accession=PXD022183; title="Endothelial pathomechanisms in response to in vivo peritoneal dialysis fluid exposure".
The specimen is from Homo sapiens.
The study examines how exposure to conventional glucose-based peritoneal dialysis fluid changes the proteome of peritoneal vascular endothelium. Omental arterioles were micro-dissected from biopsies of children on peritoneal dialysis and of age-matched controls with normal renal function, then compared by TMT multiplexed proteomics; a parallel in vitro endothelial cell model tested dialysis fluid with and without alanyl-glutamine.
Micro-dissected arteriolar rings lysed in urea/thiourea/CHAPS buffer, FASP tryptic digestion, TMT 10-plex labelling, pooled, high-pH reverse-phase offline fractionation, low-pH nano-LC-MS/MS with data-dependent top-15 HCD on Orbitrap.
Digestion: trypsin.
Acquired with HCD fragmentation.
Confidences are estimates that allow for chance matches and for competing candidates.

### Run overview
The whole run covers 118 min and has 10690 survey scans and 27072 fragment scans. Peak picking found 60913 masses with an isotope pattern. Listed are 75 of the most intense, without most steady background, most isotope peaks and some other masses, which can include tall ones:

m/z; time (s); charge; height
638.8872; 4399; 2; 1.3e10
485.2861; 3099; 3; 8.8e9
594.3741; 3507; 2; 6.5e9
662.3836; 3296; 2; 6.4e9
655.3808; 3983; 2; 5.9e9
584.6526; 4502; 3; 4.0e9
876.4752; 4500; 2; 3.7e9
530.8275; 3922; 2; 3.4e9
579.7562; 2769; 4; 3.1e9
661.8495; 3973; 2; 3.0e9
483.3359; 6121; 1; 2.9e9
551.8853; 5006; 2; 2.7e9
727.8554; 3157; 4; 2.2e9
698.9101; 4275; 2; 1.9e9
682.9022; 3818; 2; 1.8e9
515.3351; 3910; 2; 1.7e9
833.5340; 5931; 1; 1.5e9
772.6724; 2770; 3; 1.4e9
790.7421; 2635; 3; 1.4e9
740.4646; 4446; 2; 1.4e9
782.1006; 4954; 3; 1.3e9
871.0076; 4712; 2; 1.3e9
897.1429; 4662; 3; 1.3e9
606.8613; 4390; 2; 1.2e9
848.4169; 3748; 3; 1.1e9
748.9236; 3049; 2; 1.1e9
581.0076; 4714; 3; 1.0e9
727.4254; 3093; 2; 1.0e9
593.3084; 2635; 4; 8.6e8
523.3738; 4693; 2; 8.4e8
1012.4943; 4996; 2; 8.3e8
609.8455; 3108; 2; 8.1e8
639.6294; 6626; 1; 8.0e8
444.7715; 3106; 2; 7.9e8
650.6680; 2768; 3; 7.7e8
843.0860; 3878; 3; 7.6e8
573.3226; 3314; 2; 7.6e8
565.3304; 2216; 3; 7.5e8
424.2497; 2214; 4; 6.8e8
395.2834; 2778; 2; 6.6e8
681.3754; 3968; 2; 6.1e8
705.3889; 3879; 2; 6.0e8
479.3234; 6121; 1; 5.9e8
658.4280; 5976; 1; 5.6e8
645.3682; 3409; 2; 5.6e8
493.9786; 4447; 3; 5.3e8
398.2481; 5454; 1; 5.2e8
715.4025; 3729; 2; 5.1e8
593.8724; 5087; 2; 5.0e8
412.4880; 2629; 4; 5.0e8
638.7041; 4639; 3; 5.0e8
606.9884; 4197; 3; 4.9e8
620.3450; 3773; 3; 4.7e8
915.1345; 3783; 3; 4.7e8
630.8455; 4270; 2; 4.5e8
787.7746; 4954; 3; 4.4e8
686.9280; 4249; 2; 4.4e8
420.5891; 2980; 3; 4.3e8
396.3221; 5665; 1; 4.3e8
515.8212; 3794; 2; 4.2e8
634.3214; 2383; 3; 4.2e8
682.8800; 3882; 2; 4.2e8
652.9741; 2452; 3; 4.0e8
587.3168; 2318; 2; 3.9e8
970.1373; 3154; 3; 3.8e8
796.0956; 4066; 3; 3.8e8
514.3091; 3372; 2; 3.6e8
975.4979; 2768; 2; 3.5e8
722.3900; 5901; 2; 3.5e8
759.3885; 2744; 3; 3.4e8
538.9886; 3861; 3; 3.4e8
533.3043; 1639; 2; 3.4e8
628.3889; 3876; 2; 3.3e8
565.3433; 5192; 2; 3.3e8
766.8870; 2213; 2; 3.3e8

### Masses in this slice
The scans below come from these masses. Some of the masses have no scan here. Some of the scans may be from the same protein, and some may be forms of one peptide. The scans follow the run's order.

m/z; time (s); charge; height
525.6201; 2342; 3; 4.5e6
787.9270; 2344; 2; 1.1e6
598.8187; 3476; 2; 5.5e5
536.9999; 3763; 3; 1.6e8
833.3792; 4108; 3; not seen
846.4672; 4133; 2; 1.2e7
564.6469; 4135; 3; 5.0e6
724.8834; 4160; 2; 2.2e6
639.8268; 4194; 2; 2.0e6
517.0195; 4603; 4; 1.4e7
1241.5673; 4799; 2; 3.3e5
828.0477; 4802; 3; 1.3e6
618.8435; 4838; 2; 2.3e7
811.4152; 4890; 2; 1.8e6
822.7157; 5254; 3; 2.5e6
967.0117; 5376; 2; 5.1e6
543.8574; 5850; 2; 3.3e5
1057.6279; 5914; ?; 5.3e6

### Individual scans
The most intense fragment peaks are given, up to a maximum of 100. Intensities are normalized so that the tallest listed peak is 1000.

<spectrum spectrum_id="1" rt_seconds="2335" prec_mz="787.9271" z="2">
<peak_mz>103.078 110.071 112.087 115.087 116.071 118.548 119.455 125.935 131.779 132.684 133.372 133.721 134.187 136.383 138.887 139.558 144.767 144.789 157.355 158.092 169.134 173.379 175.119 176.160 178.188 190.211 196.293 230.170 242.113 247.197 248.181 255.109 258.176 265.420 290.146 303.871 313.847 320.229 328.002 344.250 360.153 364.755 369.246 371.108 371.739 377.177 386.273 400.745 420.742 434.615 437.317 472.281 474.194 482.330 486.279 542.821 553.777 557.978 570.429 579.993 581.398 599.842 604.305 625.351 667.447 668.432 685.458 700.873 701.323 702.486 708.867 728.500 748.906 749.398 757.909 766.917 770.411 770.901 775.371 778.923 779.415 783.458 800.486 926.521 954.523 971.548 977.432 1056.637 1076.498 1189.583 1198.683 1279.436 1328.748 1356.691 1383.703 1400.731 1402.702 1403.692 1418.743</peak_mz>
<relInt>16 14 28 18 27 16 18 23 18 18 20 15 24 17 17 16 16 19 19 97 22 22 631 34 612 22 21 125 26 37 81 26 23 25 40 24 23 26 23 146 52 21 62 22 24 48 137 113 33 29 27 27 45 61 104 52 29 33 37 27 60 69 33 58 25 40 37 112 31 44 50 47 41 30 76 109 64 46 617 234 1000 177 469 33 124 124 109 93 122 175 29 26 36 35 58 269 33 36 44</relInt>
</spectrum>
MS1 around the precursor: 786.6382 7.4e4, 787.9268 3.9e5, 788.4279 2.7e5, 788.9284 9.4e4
Best candidate: [+229.1629]-RLVSDGNINSDR
Posterior probability: 99%
Lower-ranked matches: none in contention
What each peak is:
Imm-R-NH3	112.087
y1-NH3	158.092
y1	175.119
tag ion	230.170
y2	290.146
y3-NH3	360.153
y3	377.177
b1	386.273
b6-NH3²⁺	420.742
y4-NH3	474.194
b2-NH3	482.330
b7²⁺	486.279
b8²⁺	542.821
a3	570.429
b3-NH3	581.398
b9²⁺	599.842
y5	604.305
b4-H2O	667.447
b4-NH3	668.432
b4	685.458
b11²⁺	700.873
y6-NH3	701.323
y7	775.371
precursor-H2O²⁺	778.923
precursor-NH3²⁺	779.415
b5-NH3	783.458
b5	800.486
b7-NH3	954.523
b7	971.548
y9	977.432
y10	1076.498
y11	1189.583
b9	1198.683
b11-NH3	1383.703
b11	1400.731

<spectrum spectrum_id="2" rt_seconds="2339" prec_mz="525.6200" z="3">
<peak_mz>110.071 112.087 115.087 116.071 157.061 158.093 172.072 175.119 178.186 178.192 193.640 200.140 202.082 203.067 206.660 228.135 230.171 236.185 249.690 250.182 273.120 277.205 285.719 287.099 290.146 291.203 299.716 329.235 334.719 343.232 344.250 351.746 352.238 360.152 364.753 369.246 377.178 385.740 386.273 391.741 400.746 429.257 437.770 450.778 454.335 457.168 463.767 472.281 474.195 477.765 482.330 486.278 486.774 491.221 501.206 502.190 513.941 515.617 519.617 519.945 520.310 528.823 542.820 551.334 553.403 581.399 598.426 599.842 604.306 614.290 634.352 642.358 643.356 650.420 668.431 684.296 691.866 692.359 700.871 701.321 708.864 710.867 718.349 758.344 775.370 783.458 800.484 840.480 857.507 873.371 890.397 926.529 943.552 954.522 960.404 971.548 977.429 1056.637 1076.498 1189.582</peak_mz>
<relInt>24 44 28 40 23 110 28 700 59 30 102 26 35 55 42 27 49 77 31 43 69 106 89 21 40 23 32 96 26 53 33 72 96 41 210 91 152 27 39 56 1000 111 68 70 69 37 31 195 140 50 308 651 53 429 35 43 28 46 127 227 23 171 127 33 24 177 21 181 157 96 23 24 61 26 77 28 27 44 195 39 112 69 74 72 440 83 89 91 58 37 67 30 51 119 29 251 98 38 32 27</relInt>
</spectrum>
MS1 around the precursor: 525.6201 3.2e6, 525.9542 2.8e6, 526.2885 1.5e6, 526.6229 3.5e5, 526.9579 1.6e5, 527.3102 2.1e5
The same neutral mass as scan 1, in a different charge state and at about the same time. The peaks in common include that scan's y1, y2, y3, y5, y7, y9, y10 and y11.
Best candidate: [+229.1629]-RLVSDGNINSDR
Posterior probability: 99%
Lower-ranked matches: none in contention
What each peak is:
Imm-R-NH3	112.087
y1-NH3	158.093
internal GN	172.072
y1	175.119
b1²⁺	193.640
internal NI-CO	200.140
internal NS	202.082
internal SD	203.067
internal NI	228.135
tag ion	230.171
b2²⁺	250.182
y2-NH3	273.120
internal DGN	287.099
y2	290.146
b3-NH3²⁺	291.203
b3²⁺	299.716
b4-NH3²⁺	334.719
b4²⁺	343.232
y3-NH3	360.152
y3	377.178
b1	386.273
b5-H2O²⁺	391.741
b5²⁺	400.746
b6²⁺	429.257
y4-NH3	474.195
b7-NH3²⁺	477.765
b2-NH3	482.330
b7²⁺	486.278
y4	491.221
precursor-H2O³⁺	519.617
precursor-NH3³⁺	519.945
b8²⁺	542.820
b3-NH3	581.399
b3	598.426
b9²⁺	599.842
y5	604.306
b10-H2O²⁺	634.352
b10²⁺	643.356
b4-NH3	668.431
b11-H2O²⁺	691.866
b11-NH3²⁺	692.359
b11²⁺	700.871
y6-NH3	701.321
y6	718.349
y7-NH3	758.344
y7	775.370
b5-NH3	783.458
b5	800.484
b6-NH3	840.480
b6	857.507
y8-NH3	873.371
y8	890.397
a7	943.552
b7-NH3	954.522
y9-NH3	960.404
b7	971.548
y9	977.429
y10	1076.498
y11	1189.582

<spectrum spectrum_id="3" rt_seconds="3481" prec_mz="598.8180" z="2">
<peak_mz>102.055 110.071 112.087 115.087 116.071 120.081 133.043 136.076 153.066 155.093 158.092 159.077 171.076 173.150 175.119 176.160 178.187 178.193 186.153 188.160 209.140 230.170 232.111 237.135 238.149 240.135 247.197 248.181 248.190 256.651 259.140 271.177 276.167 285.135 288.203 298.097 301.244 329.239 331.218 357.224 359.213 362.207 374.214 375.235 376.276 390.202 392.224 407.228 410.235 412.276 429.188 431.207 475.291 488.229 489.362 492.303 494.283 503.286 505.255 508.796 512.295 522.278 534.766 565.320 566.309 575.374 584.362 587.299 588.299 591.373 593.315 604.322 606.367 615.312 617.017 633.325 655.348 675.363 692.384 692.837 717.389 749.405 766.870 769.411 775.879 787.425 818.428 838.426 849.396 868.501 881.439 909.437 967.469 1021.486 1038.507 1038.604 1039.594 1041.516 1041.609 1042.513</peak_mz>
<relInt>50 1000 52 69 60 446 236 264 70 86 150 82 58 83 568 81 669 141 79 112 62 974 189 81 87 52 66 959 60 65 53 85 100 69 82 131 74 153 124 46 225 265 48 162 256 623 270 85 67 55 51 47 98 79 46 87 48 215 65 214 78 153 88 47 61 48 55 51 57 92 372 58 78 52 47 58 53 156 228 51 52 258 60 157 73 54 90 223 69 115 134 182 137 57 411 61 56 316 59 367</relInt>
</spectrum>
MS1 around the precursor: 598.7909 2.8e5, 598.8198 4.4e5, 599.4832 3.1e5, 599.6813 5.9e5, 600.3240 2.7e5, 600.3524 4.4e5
Best candidate: [+229.1629]-EYAVGC[+57.0215]LR
Posterior probability: 99%
Lower-ranked matches: none in contention
What each peak is:
Imm-E	102.055
Imm-R-NH3	112.087
Imm-C(cam)	133.043
Imm-Y	136.076
y1-NH3	158.092
y1	175.119
tag ion	230.170
y2-NH3	271.177
y2	288.203
a1	331.218
b1	359.213
y3-NH3	431.207
y4-NH3	488.229
a2	494.283
y4	505.255
b2	522.278
a3	565.320
y5-NH3	587.299
b3	593.315
y5	604.322
y6	675.363
b4	692.384
b5	749.405
y7	838.426
a6	881.439
b6	909.437

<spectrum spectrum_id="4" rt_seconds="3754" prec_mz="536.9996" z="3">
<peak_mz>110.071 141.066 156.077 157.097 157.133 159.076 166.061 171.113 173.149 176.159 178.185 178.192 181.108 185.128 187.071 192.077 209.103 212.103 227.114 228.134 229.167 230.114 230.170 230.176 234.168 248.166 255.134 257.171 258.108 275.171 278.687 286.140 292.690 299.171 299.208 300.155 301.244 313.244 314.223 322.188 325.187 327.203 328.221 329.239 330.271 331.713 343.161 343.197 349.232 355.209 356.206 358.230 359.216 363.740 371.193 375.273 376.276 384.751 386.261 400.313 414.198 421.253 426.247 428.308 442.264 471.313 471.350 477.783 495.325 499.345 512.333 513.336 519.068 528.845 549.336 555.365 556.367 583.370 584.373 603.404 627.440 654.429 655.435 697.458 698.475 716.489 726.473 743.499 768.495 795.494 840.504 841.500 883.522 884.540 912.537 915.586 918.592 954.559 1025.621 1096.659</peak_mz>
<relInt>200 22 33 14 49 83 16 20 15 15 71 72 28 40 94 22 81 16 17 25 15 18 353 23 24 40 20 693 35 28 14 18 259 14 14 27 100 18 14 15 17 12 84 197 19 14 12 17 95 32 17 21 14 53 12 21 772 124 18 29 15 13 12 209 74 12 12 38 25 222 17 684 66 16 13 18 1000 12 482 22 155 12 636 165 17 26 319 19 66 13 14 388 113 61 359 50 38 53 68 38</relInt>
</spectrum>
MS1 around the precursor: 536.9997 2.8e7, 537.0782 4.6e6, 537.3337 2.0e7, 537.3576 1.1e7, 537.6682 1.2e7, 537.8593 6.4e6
Best candidate: [+229.1629]-ALGSLPSGLAHK[+229.1629]
Posterior probability: 95%
Lower-ranked matches: none in contention
What each peak is:
Imm-H	110.071
internal LA-CO	157.133
internal LG	171.113
internal AH-CO	181.108
internal LA	185.128
internal AH	209.103
tag ion	230.170
y2²⁺	257.171
y3²⁺	292.690
internal LAH	322.188
y4²⁺	349.232
y1	376.276
b3	471.313
y2-H2O	495.325
y2	513.336
y3	584.373
y4	697.458
a8	884.540
b8	912.537
b9	1025.621
b10	1096.659

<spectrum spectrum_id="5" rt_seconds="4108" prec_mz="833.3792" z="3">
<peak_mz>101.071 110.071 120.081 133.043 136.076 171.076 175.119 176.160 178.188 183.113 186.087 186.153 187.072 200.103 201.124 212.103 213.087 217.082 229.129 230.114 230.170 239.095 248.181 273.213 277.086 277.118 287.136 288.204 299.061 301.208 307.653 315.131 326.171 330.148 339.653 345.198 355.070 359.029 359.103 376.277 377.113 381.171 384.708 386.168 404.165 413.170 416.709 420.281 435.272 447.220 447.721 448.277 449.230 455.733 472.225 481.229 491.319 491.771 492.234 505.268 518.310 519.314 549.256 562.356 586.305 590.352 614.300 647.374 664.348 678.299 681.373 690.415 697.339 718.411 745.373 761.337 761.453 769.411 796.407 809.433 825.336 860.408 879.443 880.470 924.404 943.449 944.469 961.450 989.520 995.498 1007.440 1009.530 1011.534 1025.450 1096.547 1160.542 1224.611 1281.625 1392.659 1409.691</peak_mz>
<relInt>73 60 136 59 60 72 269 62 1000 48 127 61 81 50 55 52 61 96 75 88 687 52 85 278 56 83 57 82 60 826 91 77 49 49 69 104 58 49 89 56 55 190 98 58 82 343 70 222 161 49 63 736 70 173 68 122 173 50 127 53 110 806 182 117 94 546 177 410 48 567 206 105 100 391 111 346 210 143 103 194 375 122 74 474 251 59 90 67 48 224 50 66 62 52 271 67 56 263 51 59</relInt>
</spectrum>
Best candidate: [+229.1629]-DM[+31.9898]GEMVTQGQTDAQYM[+15.9949]FLR
Posterior probability: 25%
Lower-ranked matches: [+229.1629]-DMGEM[+31.9898]VTQGQTDAQYM[+15.9949]FLR (15%)
Positional isomers that this scan does not fully resolve.
What each peak is, taking the likeliest candidate:
Imm-Q	101.071
Imm-F	120.081
Imm-Y	136.076
y1	175.119
tag ion	230.170
y2	288.204
b1	345.198
y3	435.272
y4-CH4SO	518.310
y5-CH4SO	681.373
y5	745.373
y6-CH4SO	809.433
b5	825.336
y7-CH4SO	880.470
b6	924.404
y7	944.469
y8-CH4SO	995.498
b7-H2O	1007.440
b7	1025.450
y9-CH4SO	1096.547
y9	1160.542
y10-CH4SO	1224.611
y11-CH4SO	1281.625
y12-CH4SO	1409.691

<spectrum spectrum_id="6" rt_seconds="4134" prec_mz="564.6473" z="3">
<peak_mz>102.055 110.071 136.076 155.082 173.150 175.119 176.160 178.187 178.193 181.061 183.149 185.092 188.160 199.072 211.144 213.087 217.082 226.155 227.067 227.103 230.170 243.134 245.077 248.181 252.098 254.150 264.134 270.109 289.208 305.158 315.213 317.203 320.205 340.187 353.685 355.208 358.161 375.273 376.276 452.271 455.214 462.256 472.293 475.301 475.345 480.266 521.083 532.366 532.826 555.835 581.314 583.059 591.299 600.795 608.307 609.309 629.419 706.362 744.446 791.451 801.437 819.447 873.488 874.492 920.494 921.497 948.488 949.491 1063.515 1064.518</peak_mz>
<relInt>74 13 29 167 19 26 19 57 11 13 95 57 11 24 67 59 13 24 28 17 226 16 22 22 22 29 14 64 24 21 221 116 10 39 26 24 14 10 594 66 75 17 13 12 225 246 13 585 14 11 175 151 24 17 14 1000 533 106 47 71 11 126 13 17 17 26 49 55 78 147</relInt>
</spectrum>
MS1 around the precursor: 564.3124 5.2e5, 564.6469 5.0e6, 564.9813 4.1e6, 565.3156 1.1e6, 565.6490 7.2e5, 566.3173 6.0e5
Best candidate: [+229.1629]-SYEPLEDPGVK[+229.1629]
Posterior probability: 99%
Lower-ranked matches: none in contention
What each peak is:
Imm-E	102.055
Imm-Y	136.076
internal PG	155.082
internal PL-CO	183.149
internal DP-CO	185.092
internal PL	211.144
internal DP	213.087
internal ED-CO	217.082
internal ED-H2O	227.067
internal EP	227.103
tag ion	230.170
internal LE	243.134
internal ED	245.077
internal PGV	254.150
internal DPG	270.109
a1	289.208
y4²⁺	315.213
b1	317.203
internal EPL	340.187
internal LED	358.161
y1	376.276
a2	452.271
internal PLED	455.214
b2-H2O	462.256
y2	475.345
b2	480.266
y3	532.366
a3	581.314
b3-H2O	591.299
b3	609.309
y4	629.419
b4	706.362
y5	744.446
a5	791.451
b5-H2O	801.437
b5	819.447
y6	873.488
a6	920.494
b6	948.488
b6+i	949.491
b7	1063.515

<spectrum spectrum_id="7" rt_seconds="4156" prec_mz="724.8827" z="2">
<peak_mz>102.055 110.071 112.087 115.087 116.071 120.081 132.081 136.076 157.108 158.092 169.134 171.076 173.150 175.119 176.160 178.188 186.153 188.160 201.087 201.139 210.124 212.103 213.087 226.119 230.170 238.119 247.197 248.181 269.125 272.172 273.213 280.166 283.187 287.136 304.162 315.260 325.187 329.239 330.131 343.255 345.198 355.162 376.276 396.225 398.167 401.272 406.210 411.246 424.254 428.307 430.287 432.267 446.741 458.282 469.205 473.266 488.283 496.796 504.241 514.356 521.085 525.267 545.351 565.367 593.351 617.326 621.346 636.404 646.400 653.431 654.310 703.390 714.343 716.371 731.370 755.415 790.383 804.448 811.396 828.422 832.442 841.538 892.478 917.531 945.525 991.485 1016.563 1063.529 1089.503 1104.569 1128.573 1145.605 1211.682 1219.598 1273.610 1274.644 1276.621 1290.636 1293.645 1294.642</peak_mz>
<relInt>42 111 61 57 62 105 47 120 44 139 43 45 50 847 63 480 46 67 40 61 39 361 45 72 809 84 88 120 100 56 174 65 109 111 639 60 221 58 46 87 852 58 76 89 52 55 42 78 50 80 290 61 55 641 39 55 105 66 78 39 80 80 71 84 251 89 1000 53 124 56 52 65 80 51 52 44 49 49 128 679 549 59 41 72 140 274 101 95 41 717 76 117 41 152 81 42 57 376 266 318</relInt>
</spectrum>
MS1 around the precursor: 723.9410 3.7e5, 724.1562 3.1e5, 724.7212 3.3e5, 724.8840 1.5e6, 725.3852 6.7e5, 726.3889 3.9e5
Best candidate: [+229.1629]-DLYPNLAEER
Posterior probability: 99%
Lower-ranked matches: none in contention
What each peak is:
Imm-E	102.055
Imm-R-NH3	112.087
Imm-Y	136.076
y1-H2O	157.108
y1-NH3	158.092
y1	175.119
internal AE	201.087
internal PN	212.103
tag ion	230.170
y2-NH3	287.136
y2	304.162
internal PNL	325.187
internal AEE	330.131
b1	345.198
internal PNLA	396.225
a2	430.287
b2	458.282
y4	504.241
internal PNLAE	525.267
a3	593.351
y5	617.326
b3	621.346
internal PNLAEE	654.310
y6-NH3	714.343
precursor-NH3²⁺	716.371
y6	731.370
a5	804.448
y7-NH3	811.396
y7	828.422
b5	832.442
a6	917.531
b6	945.525
y8	991.485
b7	1016.563
y9	1104.569
b8-NH3	1128.573
b8	1145.605
b9	1274.644

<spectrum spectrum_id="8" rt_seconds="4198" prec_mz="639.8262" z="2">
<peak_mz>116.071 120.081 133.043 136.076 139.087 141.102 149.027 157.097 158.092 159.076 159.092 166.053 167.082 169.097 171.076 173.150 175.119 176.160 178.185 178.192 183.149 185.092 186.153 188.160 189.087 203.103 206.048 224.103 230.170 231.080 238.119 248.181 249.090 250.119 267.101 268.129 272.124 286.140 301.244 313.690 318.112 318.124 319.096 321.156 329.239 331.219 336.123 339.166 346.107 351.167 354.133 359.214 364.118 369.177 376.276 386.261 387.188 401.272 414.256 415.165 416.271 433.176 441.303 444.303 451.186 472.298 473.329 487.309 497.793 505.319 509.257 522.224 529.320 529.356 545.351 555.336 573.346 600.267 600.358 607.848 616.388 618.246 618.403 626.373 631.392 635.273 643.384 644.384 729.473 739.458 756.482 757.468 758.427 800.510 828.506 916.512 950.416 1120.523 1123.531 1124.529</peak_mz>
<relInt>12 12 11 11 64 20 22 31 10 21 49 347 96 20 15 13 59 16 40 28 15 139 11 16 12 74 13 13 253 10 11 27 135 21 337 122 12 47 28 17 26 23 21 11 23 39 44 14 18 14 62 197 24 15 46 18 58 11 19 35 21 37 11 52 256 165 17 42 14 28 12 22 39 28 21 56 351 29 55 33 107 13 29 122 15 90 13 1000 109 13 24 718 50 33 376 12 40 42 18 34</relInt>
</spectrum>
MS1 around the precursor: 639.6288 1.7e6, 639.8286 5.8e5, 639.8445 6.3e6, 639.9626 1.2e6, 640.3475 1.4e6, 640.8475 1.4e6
Best candidate: [+229.1629]-VSIDNWC[+57.0215]R
Posterior probability: 98%
Lower-ranked matches: none in contention
What each peak is:
Imm-C(cam)	133.043
y1-NH3	158.092
Imm-W	159.092
y1	175.119
tag ion	230.170
a1	301.244
y2-NH3	318.124
b1	329.239
b2	416.271
b3	529.356
a4	616.388
y4-NH3	618.246
b4-H2O	626.373
y4	635.273
b4	644.384
b5	758.427
y7	950.416

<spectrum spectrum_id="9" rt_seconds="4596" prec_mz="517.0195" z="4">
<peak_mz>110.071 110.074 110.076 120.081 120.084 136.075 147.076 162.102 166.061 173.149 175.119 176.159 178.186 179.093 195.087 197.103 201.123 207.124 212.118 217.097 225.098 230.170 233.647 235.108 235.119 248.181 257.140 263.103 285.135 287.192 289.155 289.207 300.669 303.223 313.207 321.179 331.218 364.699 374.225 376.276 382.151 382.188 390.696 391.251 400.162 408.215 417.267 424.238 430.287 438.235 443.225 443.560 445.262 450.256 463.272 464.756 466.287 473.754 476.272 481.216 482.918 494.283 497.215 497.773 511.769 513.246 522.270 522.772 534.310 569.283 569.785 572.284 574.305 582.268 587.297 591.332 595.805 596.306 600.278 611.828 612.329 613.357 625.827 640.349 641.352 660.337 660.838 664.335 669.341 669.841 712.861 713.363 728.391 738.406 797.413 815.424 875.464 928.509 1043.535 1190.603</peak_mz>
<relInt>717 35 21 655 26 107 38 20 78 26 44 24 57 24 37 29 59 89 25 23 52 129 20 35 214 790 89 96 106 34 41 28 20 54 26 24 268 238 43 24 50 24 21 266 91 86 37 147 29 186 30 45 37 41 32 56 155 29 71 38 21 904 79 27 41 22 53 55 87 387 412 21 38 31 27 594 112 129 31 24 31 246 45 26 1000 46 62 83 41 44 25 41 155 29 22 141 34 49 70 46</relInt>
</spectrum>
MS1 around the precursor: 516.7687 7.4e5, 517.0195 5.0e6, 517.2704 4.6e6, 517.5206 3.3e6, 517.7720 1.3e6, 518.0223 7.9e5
Best candidate: not identified

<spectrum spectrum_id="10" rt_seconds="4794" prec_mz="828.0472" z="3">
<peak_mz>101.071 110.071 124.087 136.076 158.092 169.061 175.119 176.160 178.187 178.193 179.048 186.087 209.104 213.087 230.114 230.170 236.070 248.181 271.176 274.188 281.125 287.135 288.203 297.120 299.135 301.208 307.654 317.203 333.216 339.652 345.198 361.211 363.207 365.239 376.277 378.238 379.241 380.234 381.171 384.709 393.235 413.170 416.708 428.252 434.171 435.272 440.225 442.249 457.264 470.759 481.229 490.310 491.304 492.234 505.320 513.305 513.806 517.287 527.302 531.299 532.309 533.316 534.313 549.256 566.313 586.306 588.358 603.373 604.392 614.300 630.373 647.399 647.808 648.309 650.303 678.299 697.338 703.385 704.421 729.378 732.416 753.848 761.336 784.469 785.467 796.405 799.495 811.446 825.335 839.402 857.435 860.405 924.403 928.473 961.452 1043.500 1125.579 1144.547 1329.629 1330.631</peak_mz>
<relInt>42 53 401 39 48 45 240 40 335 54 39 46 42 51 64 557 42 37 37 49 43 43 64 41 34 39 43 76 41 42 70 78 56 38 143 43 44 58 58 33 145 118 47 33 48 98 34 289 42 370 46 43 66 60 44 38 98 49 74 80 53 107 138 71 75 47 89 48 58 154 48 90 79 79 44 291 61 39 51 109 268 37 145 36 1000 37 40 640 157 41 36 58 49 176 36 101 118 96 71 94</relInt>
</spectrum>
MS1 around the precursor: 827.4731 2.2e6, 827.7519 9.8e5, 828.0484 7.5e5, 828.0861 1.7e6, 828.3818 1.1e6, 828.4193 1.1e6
Best candidate: [+229.1629]-DM[+15.9949]GEM[+15.9949]VTQGQTDAQYMFLR
Posterior probability: 99%
Lower-ranked matches: none in contention
What each peak is:
Imm-Q	101.071
Imm-Y	136.076
y1-NH3	158.092
y1	175.119
tag ion	230.170
y2-NH3	271.176
y2	288.203
a1	317.203
b1	345.198
y3	435.272
b2	492.234
b3	549.256
y4	566.313
b4-CH4SO	614.300
a4	650.303
b4	678.299
y5	729.378
b5-CH4SO	761.336
b5	825.335
y6	857.435
b6-CH4SO	860.405
b6	924.403
y7	928.473
b7-CH4SO	961.452
y8	1043.500
y9	1144.547
y11	1329.629
y11+i	1330.631

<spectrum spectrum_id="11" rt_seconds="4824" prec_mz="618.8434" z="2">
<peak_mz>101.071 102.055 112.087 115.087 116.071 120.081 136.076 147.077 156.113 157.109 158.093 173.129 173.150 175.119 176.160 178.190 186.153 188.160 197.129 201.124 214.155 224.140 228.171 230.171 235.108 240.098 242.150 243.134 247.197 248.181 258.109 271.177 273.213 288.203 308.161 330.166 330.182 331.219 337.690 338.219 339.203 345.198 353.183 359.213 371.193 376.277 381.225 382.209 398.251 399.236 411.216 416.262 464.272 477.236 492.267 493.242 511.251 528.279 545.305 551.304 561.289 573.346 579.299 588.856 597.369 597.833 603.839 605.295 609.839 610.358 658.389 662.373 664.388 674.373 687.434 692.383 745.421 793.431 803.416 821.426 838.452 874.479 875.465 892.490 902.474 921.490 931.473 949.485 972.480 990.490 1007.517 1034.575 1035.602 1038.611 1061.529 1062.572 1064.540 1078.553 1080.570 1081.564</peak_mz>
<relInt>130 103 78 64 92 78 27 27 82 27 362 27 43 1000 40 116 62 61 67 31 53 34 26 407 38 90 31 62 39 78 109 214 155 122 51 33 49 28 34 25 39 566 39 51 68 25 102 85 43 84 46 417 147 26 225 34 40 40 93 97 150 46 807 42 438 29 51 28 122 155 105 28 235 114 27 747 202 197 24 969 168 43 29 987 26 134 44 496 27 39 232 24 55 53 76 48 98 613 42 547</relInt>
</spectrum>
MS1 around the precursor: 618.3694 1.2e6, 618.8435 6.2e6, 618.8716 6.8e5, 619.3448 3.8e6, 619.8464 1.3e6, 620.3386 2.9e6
Best candidate: [+229.1629]-DFSLEQLR
Posterior probability: 99%
Lower-ranked matches: none in contention
What each peak is:
Imm-Q	101.071
Imm-E	102.055
Imm-R-NH3	112.087
Imm-F	120.081
y1-H2O	157.109
y1-NH3	158.093
internal SL-CO	173.129
y1	175.119
internal SL	201.124
internal QL-CO	214.155
tag ion	230.171
internal FS	235.108
internal EQ-H2O	240.098
internal QL	242.150
internal LE	243.134
internal EQ	258.109
y2-NH3	271.177
y2	288.203
internal SLE	330.166
b1	345.198
internal LEQ-H2O	353.183
internal LEQ	371.193
y3-H2O	398.251
y3-NH3	399.236
y3	416.262
a2	464.272
internal FSLE	477.236
b2	492.267
y4-NH3	528.279
y4	545.305
a3	551.304
b3-H2O	561.289
b3	579.299
precursor-H2O²⁺	609.839
y5	658.389
a4	664.388
b4-H2O	674.373
b4	692.383
y6	745.421
a5	793.431
b5-H2O	803.416
b5	821.426
y7-H2O	874.479
y7-NH3	875.465
y7	892.490
a6	921.490
b6-H2O	931.473
b6	949.485
a7	1034.575
b7	1062.572

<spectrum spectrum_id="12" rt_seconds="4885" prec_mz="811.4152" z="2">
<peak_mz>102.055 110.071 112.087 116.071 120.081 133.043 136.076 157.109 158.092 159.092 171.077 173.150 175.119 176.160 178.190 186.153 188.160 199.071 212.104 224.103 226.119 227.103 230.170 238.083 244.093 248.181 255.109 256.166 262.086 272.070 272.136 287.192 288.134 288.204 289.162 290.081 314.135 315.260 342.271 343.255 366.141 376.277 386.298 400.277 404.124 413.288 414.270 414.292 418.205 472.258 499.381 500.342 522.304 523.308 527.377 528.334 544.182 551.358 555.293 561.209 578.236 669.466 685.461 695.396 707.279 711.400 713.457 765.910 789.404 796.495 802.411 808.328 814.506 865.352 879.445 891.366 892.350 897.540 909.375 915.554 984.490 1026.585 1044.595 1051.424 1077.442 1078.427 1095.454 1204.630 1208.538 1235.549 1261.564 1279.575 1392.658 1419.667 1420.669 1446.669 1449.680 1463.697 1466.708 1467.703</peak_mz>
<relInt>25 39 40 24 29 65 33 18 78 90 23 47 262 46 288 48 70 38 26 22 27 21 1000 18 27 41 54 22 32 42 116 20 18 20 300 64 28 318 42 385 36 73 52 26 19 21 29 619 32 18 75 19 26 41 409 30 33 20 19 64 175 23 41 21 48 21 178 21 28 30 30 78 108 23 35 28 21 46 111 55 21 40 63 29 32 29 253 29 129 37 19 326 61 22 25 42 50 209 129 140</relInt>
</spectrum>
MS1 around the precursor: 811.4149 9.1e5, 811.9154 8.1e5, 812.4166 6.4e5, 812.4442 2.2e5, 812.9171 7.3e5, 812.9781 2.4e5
Best candidate: [+229.1629]-IAIWTTEC[+57.0215]ENR
Posterior probability: 99%
Lower-ranked matches: none in contention
What each peak is:
Imm-E	102.055
Imm-R-NH3	112.087
Imm-C(cam)	133.043
y1-H2O	157.109
y1-NH3	158.092
Imm-W	159.092
y1	175.119
tag ion	230.170
internal EN	244.093
internal EC[+57.0215]-CO	262.086
internal EC[+57.0215]-H2O	272.070
y2-NH3	272.136
internal WT	288.134
y2	289.162
internal EC[+57.0215]	290.081
a1	315.260
b1	343.255
a2	386.298
internal C[+57.0215]EN	404.124
b2	414.292
y3	418.205
internal AIWT	472.258
a3	499.381
b3	527.377
y4-NH3	561.209
y4	578.236
a4	685.461
y5	707.279
b4	713.457
b5-H2O	796.495
precursor-H2O²⁺	802.411
y6	808.328
b5	814.506
y7-H2O	891.366
y7-NH3	892.350
b6-H2O	897.540
y7	909.375
b6	915.554
b7-H2O	1026.585
b7	1044.595
y8-H2O	1077.442
y8-NH3	1078.427
y8	1095.454
b8	1204.630
y9	1208.538
y10-H2O	1261.564
y10	1279.575

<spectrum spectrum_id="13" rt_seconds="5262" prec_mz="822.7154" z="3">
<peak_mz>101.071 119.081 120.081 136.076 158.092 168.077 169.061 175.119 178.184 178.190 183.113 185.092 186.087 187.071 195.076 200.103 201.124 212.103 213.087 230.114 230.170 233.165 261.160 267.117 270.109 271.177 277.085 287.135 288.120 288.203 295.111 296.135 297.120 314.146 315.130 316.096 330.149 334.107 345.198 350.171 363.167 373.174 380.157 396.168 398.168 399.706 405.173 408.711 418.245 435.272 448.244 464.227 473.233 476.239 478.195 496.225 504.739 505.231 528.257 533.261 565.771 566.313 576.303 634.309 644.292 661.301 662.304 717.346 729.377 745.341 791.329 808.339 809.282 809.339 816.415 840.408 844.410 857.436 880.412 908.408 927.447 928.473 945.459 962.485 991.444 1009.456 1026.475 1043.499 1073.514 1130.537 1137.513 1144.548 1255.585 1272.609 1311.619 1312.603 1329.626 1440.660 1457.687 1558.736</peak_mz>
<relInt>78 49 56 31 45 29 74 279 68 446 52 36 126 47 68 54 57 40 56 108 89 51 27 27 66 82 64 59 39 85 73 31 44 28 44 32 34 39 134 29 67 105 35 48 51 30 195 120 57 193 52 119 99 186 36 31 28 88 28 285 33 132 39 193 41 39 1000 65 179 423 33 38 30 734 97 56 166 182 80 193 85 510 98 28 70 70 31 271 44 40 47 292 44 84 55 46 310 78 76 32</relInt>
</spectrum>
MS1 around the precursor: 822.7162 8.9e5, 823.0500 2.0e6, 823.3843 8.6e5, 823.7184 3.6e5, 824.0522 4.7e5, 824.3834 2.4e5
Compared with scan 10, this peptide measures about 16.00 Da lighter. The peaks in common include scan 10's y3, y4, y5, y6, y7, y8, y9 and y11. Moved by the same mass: that scan's b2 to 476.239, b3 to 533.261, b4 to 662.304, b5 to 809.339, b6 to 908.408.
Best candidate: [+229.1629]-DMGEM[+15.9949]VTQGQTDAQYMFLR
Posterior probability: 99%
Lower-ranked matches: none in contention
What each peak is:
Imm-Q	101.071
Imm-F	120.081
Imm-Y	136.076
y1-NH3	158.092
internal GE-H2O	169.061
y1	175.119
internal VT-H2O	183.113
internal QG	186.087
internal GE	187.071
internal AQ	200.103
internal VT	201.124
internal TQ-H2O	212.103
internal TQ	230.114
tag ion	230.170
internal FL-CO	233.165
internal FL	261.160
internal YM-CO	267.117
internal TDA-H2O	270.109
y2-NH3	271.177
internal EM[+15.9949]	277.085
internal TQG	287.135
internal TDA	288.120
y2	288.203
internal YM	295.111
internal QGQ	314.146
internal DAQ	315.130
internal GEM[+15.9949]-H2O	316.096
internal GEM[+15.9949]	334.107
b1	345.198
internal AQY	363.167
y3-NH3	418.245
y3	435.272
a2	448.244
b2	476.239
internal DAQY	478.195
b3	533.261
y4	566.313
a4	634.309
b4-H2O	644.292
b4	662.304
y5	729.377
b5-CH4SO	745.341
b5-H2O	791.329
b5	809.339
y6-NH3	840.408
b6-CH4SO	844.410
y6	857.436
a6	880.412
b6	908.408
y7	928.473
b7-CH4SO	945.459
b7-H2O	991.444
b7	1009.456
y8-NH3	1026.475
y8	1043.499
b8-CH4SO	1073.514
b9-CH4SO	1130.537
b8	1137.513
y9	1144.548
y10-NH3	1255.585
y10	1272.609
y11-H2O	1311.619
y11-NH3	1312.603
y11	1329.626
y12-NH3	1440.660
y12	1457.687
y13	1558.736

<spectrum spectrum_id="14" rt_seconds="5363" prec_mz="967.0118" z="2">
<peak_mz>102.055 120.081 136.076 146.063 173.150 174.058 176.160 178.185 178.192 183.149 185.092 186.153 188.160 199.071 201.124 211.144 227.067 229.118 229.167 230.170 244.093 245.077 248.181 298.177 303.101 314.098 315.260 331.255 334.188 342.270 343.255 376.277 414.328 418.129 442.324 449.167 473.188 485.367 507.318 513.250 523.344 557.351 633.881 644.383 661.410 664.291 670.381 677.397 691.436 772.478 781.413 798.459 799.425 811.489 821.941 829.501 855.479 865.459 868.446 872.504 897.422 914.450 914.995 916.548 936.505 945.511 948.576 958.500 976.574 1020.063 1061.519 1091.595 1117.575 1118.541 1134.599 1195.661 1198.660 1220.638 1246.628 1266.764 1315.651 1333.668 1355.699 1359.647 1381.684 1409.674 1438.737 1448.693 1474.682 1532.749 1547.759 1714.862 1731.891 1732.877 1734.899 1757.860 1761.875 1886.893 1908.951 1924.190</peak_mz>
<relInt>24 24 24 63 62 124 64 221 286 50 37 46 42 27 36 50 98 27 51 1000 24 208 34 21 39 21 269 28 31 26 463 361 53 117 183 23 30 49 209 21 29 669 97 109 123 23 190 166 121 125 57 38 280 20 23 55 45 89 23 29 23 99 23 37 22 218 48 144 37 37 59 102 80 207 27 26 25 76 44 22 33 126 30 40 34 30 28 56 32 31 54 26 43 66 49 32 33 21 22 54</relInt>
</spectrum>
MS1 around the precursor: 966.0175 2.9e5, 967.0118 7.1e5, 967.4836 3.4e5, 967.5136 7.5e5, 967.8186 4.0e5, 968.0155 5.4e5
Best candidate: unknown

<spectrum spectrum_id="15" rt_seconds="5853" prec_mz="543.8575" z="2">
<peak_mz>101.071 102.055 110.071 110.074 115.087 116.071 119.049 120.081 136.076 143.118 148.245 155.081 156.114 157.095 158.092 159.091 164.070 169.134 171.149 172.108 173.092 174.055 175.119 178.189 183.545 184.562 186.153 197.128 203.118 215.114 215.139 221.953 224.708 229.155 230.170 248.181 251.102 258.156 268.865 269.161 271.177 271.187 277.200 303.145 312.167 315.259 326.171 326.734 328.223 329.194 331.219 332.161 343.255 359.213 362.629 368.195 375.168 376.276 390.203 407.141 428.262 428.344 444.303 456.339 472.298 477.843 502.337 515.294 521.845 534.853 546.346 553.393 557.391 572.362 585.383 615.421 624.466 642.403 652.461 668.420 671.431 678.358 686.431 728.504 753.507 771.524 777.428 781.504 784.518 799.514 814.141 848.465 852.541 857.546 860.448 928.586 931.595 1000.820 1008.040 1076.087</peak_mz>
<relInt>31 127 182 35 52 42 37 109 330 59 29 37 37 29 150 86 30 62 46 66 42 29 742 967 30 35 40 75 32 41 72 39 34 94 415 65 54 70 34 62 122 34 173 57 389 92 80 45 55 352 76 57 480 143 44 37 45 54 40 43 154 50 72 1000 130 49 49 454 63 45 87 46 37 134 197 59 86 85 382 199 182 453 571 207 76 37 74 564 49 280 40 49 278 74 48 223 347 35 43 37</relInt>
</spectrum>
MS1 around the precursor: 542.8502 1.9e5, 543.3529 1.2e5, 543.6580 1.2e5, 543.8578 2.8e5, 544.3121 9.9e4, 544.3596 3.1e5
Best candidate: [+229.1629]-ELLTLIR
Posterior probability: 45%
Lower-ranked matches: [+229.1629]-ELLTIIR (45%)
I/L variants: identical fragment masses.
What each peak is, taking the likeliest candidate:
Imm-E	102.055
y1-NH3	158.092
y1	175.119
tag ion	230.170
y2-NH3	271.177
internal LLT	328.223
a1	331.219
b1	359.213
a2	444.303
b2	472.298
y4	502.337
precursor-H2O²⁺	534.853
a3	557.391
b3	585.383
y5	615.421
b4-H2O	668.420
b4	686.431
y6	728.504
a5	771.524
b5-H2O	781.504
b5	799.514

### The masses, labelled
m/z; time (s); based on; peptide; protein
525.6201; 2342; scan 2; [+229.1629]-RLVSDGNINSDR; SPTBN1
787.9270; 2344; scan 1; [+229.1629]-RLVSDGNINSDR; SPTBN1
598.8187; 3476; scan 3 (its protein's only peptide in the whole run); [+229.1629]-EYAVGC[+57.0215]LR; PIK3CB (rests on one peptide)
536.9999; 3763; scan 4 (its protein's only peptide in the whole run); [+229.1629]-ALGSLPSGLAHK[+229.1629]; ZNF648 (rests on one peptide)
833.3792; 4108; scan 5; [+229.1629]-DM[+31.9898]GEMVTQGQTDAQYM[+15.9949]FLR (only a guess); SPTBN1, if the peptide is right
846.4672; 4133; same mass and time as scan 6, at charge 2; [+229.1629]-SYEPLEDPGVK[+229.1629]; TALDO1
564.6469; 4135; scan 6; [+229.1629]-SYEPLEDPGVK[+229.1629]; TALDO1
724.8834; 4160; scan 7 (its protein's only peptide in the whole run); [+229.1629]-DLYPNLAEER; MCC (rests on one peptide)
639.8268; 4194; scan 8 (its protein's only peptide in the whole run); [+229.1629]-VSIDNWC[+57.0215]R; APLP2 (rests on one peptide)
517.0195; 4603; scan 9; unknown; -
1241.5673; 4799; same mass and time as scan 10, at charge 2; [+229.1629]-DM[+15.9949]GEM[+15.9949]VTQGQTDAQYMFLR; SPTBN1
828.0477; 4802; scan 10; [+229.1629]-DM[+15.9949]GEM[+15.9949]VTQGQTDAQYMFLR; SPTBN1
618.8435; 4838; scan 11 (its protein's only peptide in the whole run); [+229.1629]-DFSLEQLR; PGRMC2 (rests on one peptide)
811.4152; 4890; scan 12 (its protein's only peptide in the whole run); [+229.1629]-IAIWTTEC[+57.0215]ENR; EIF4E (rests on one peptide)
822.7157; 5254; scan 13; [+229.1629]-DMGEM[+15.9949]VTQGQTDAQYMFLR; SPTBN1
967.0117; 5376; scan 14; unknown; -
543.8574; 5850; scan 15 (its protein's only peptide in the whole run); [+229.1629]-ELLTLIR (I or L uncertain); ACOX1 (or a close relative) (rests on one peptide)
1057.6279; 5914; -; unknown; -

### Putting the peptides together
- Scans 1, 2, 10 and 13: 2 peptides of Spectrin beta chain, non-erythrocytic 1 (SPTBN1, Q01082). These scans cover residues 1123-1141 and 1234-1245 of its 2364 residues. Scan 5 may belong here too.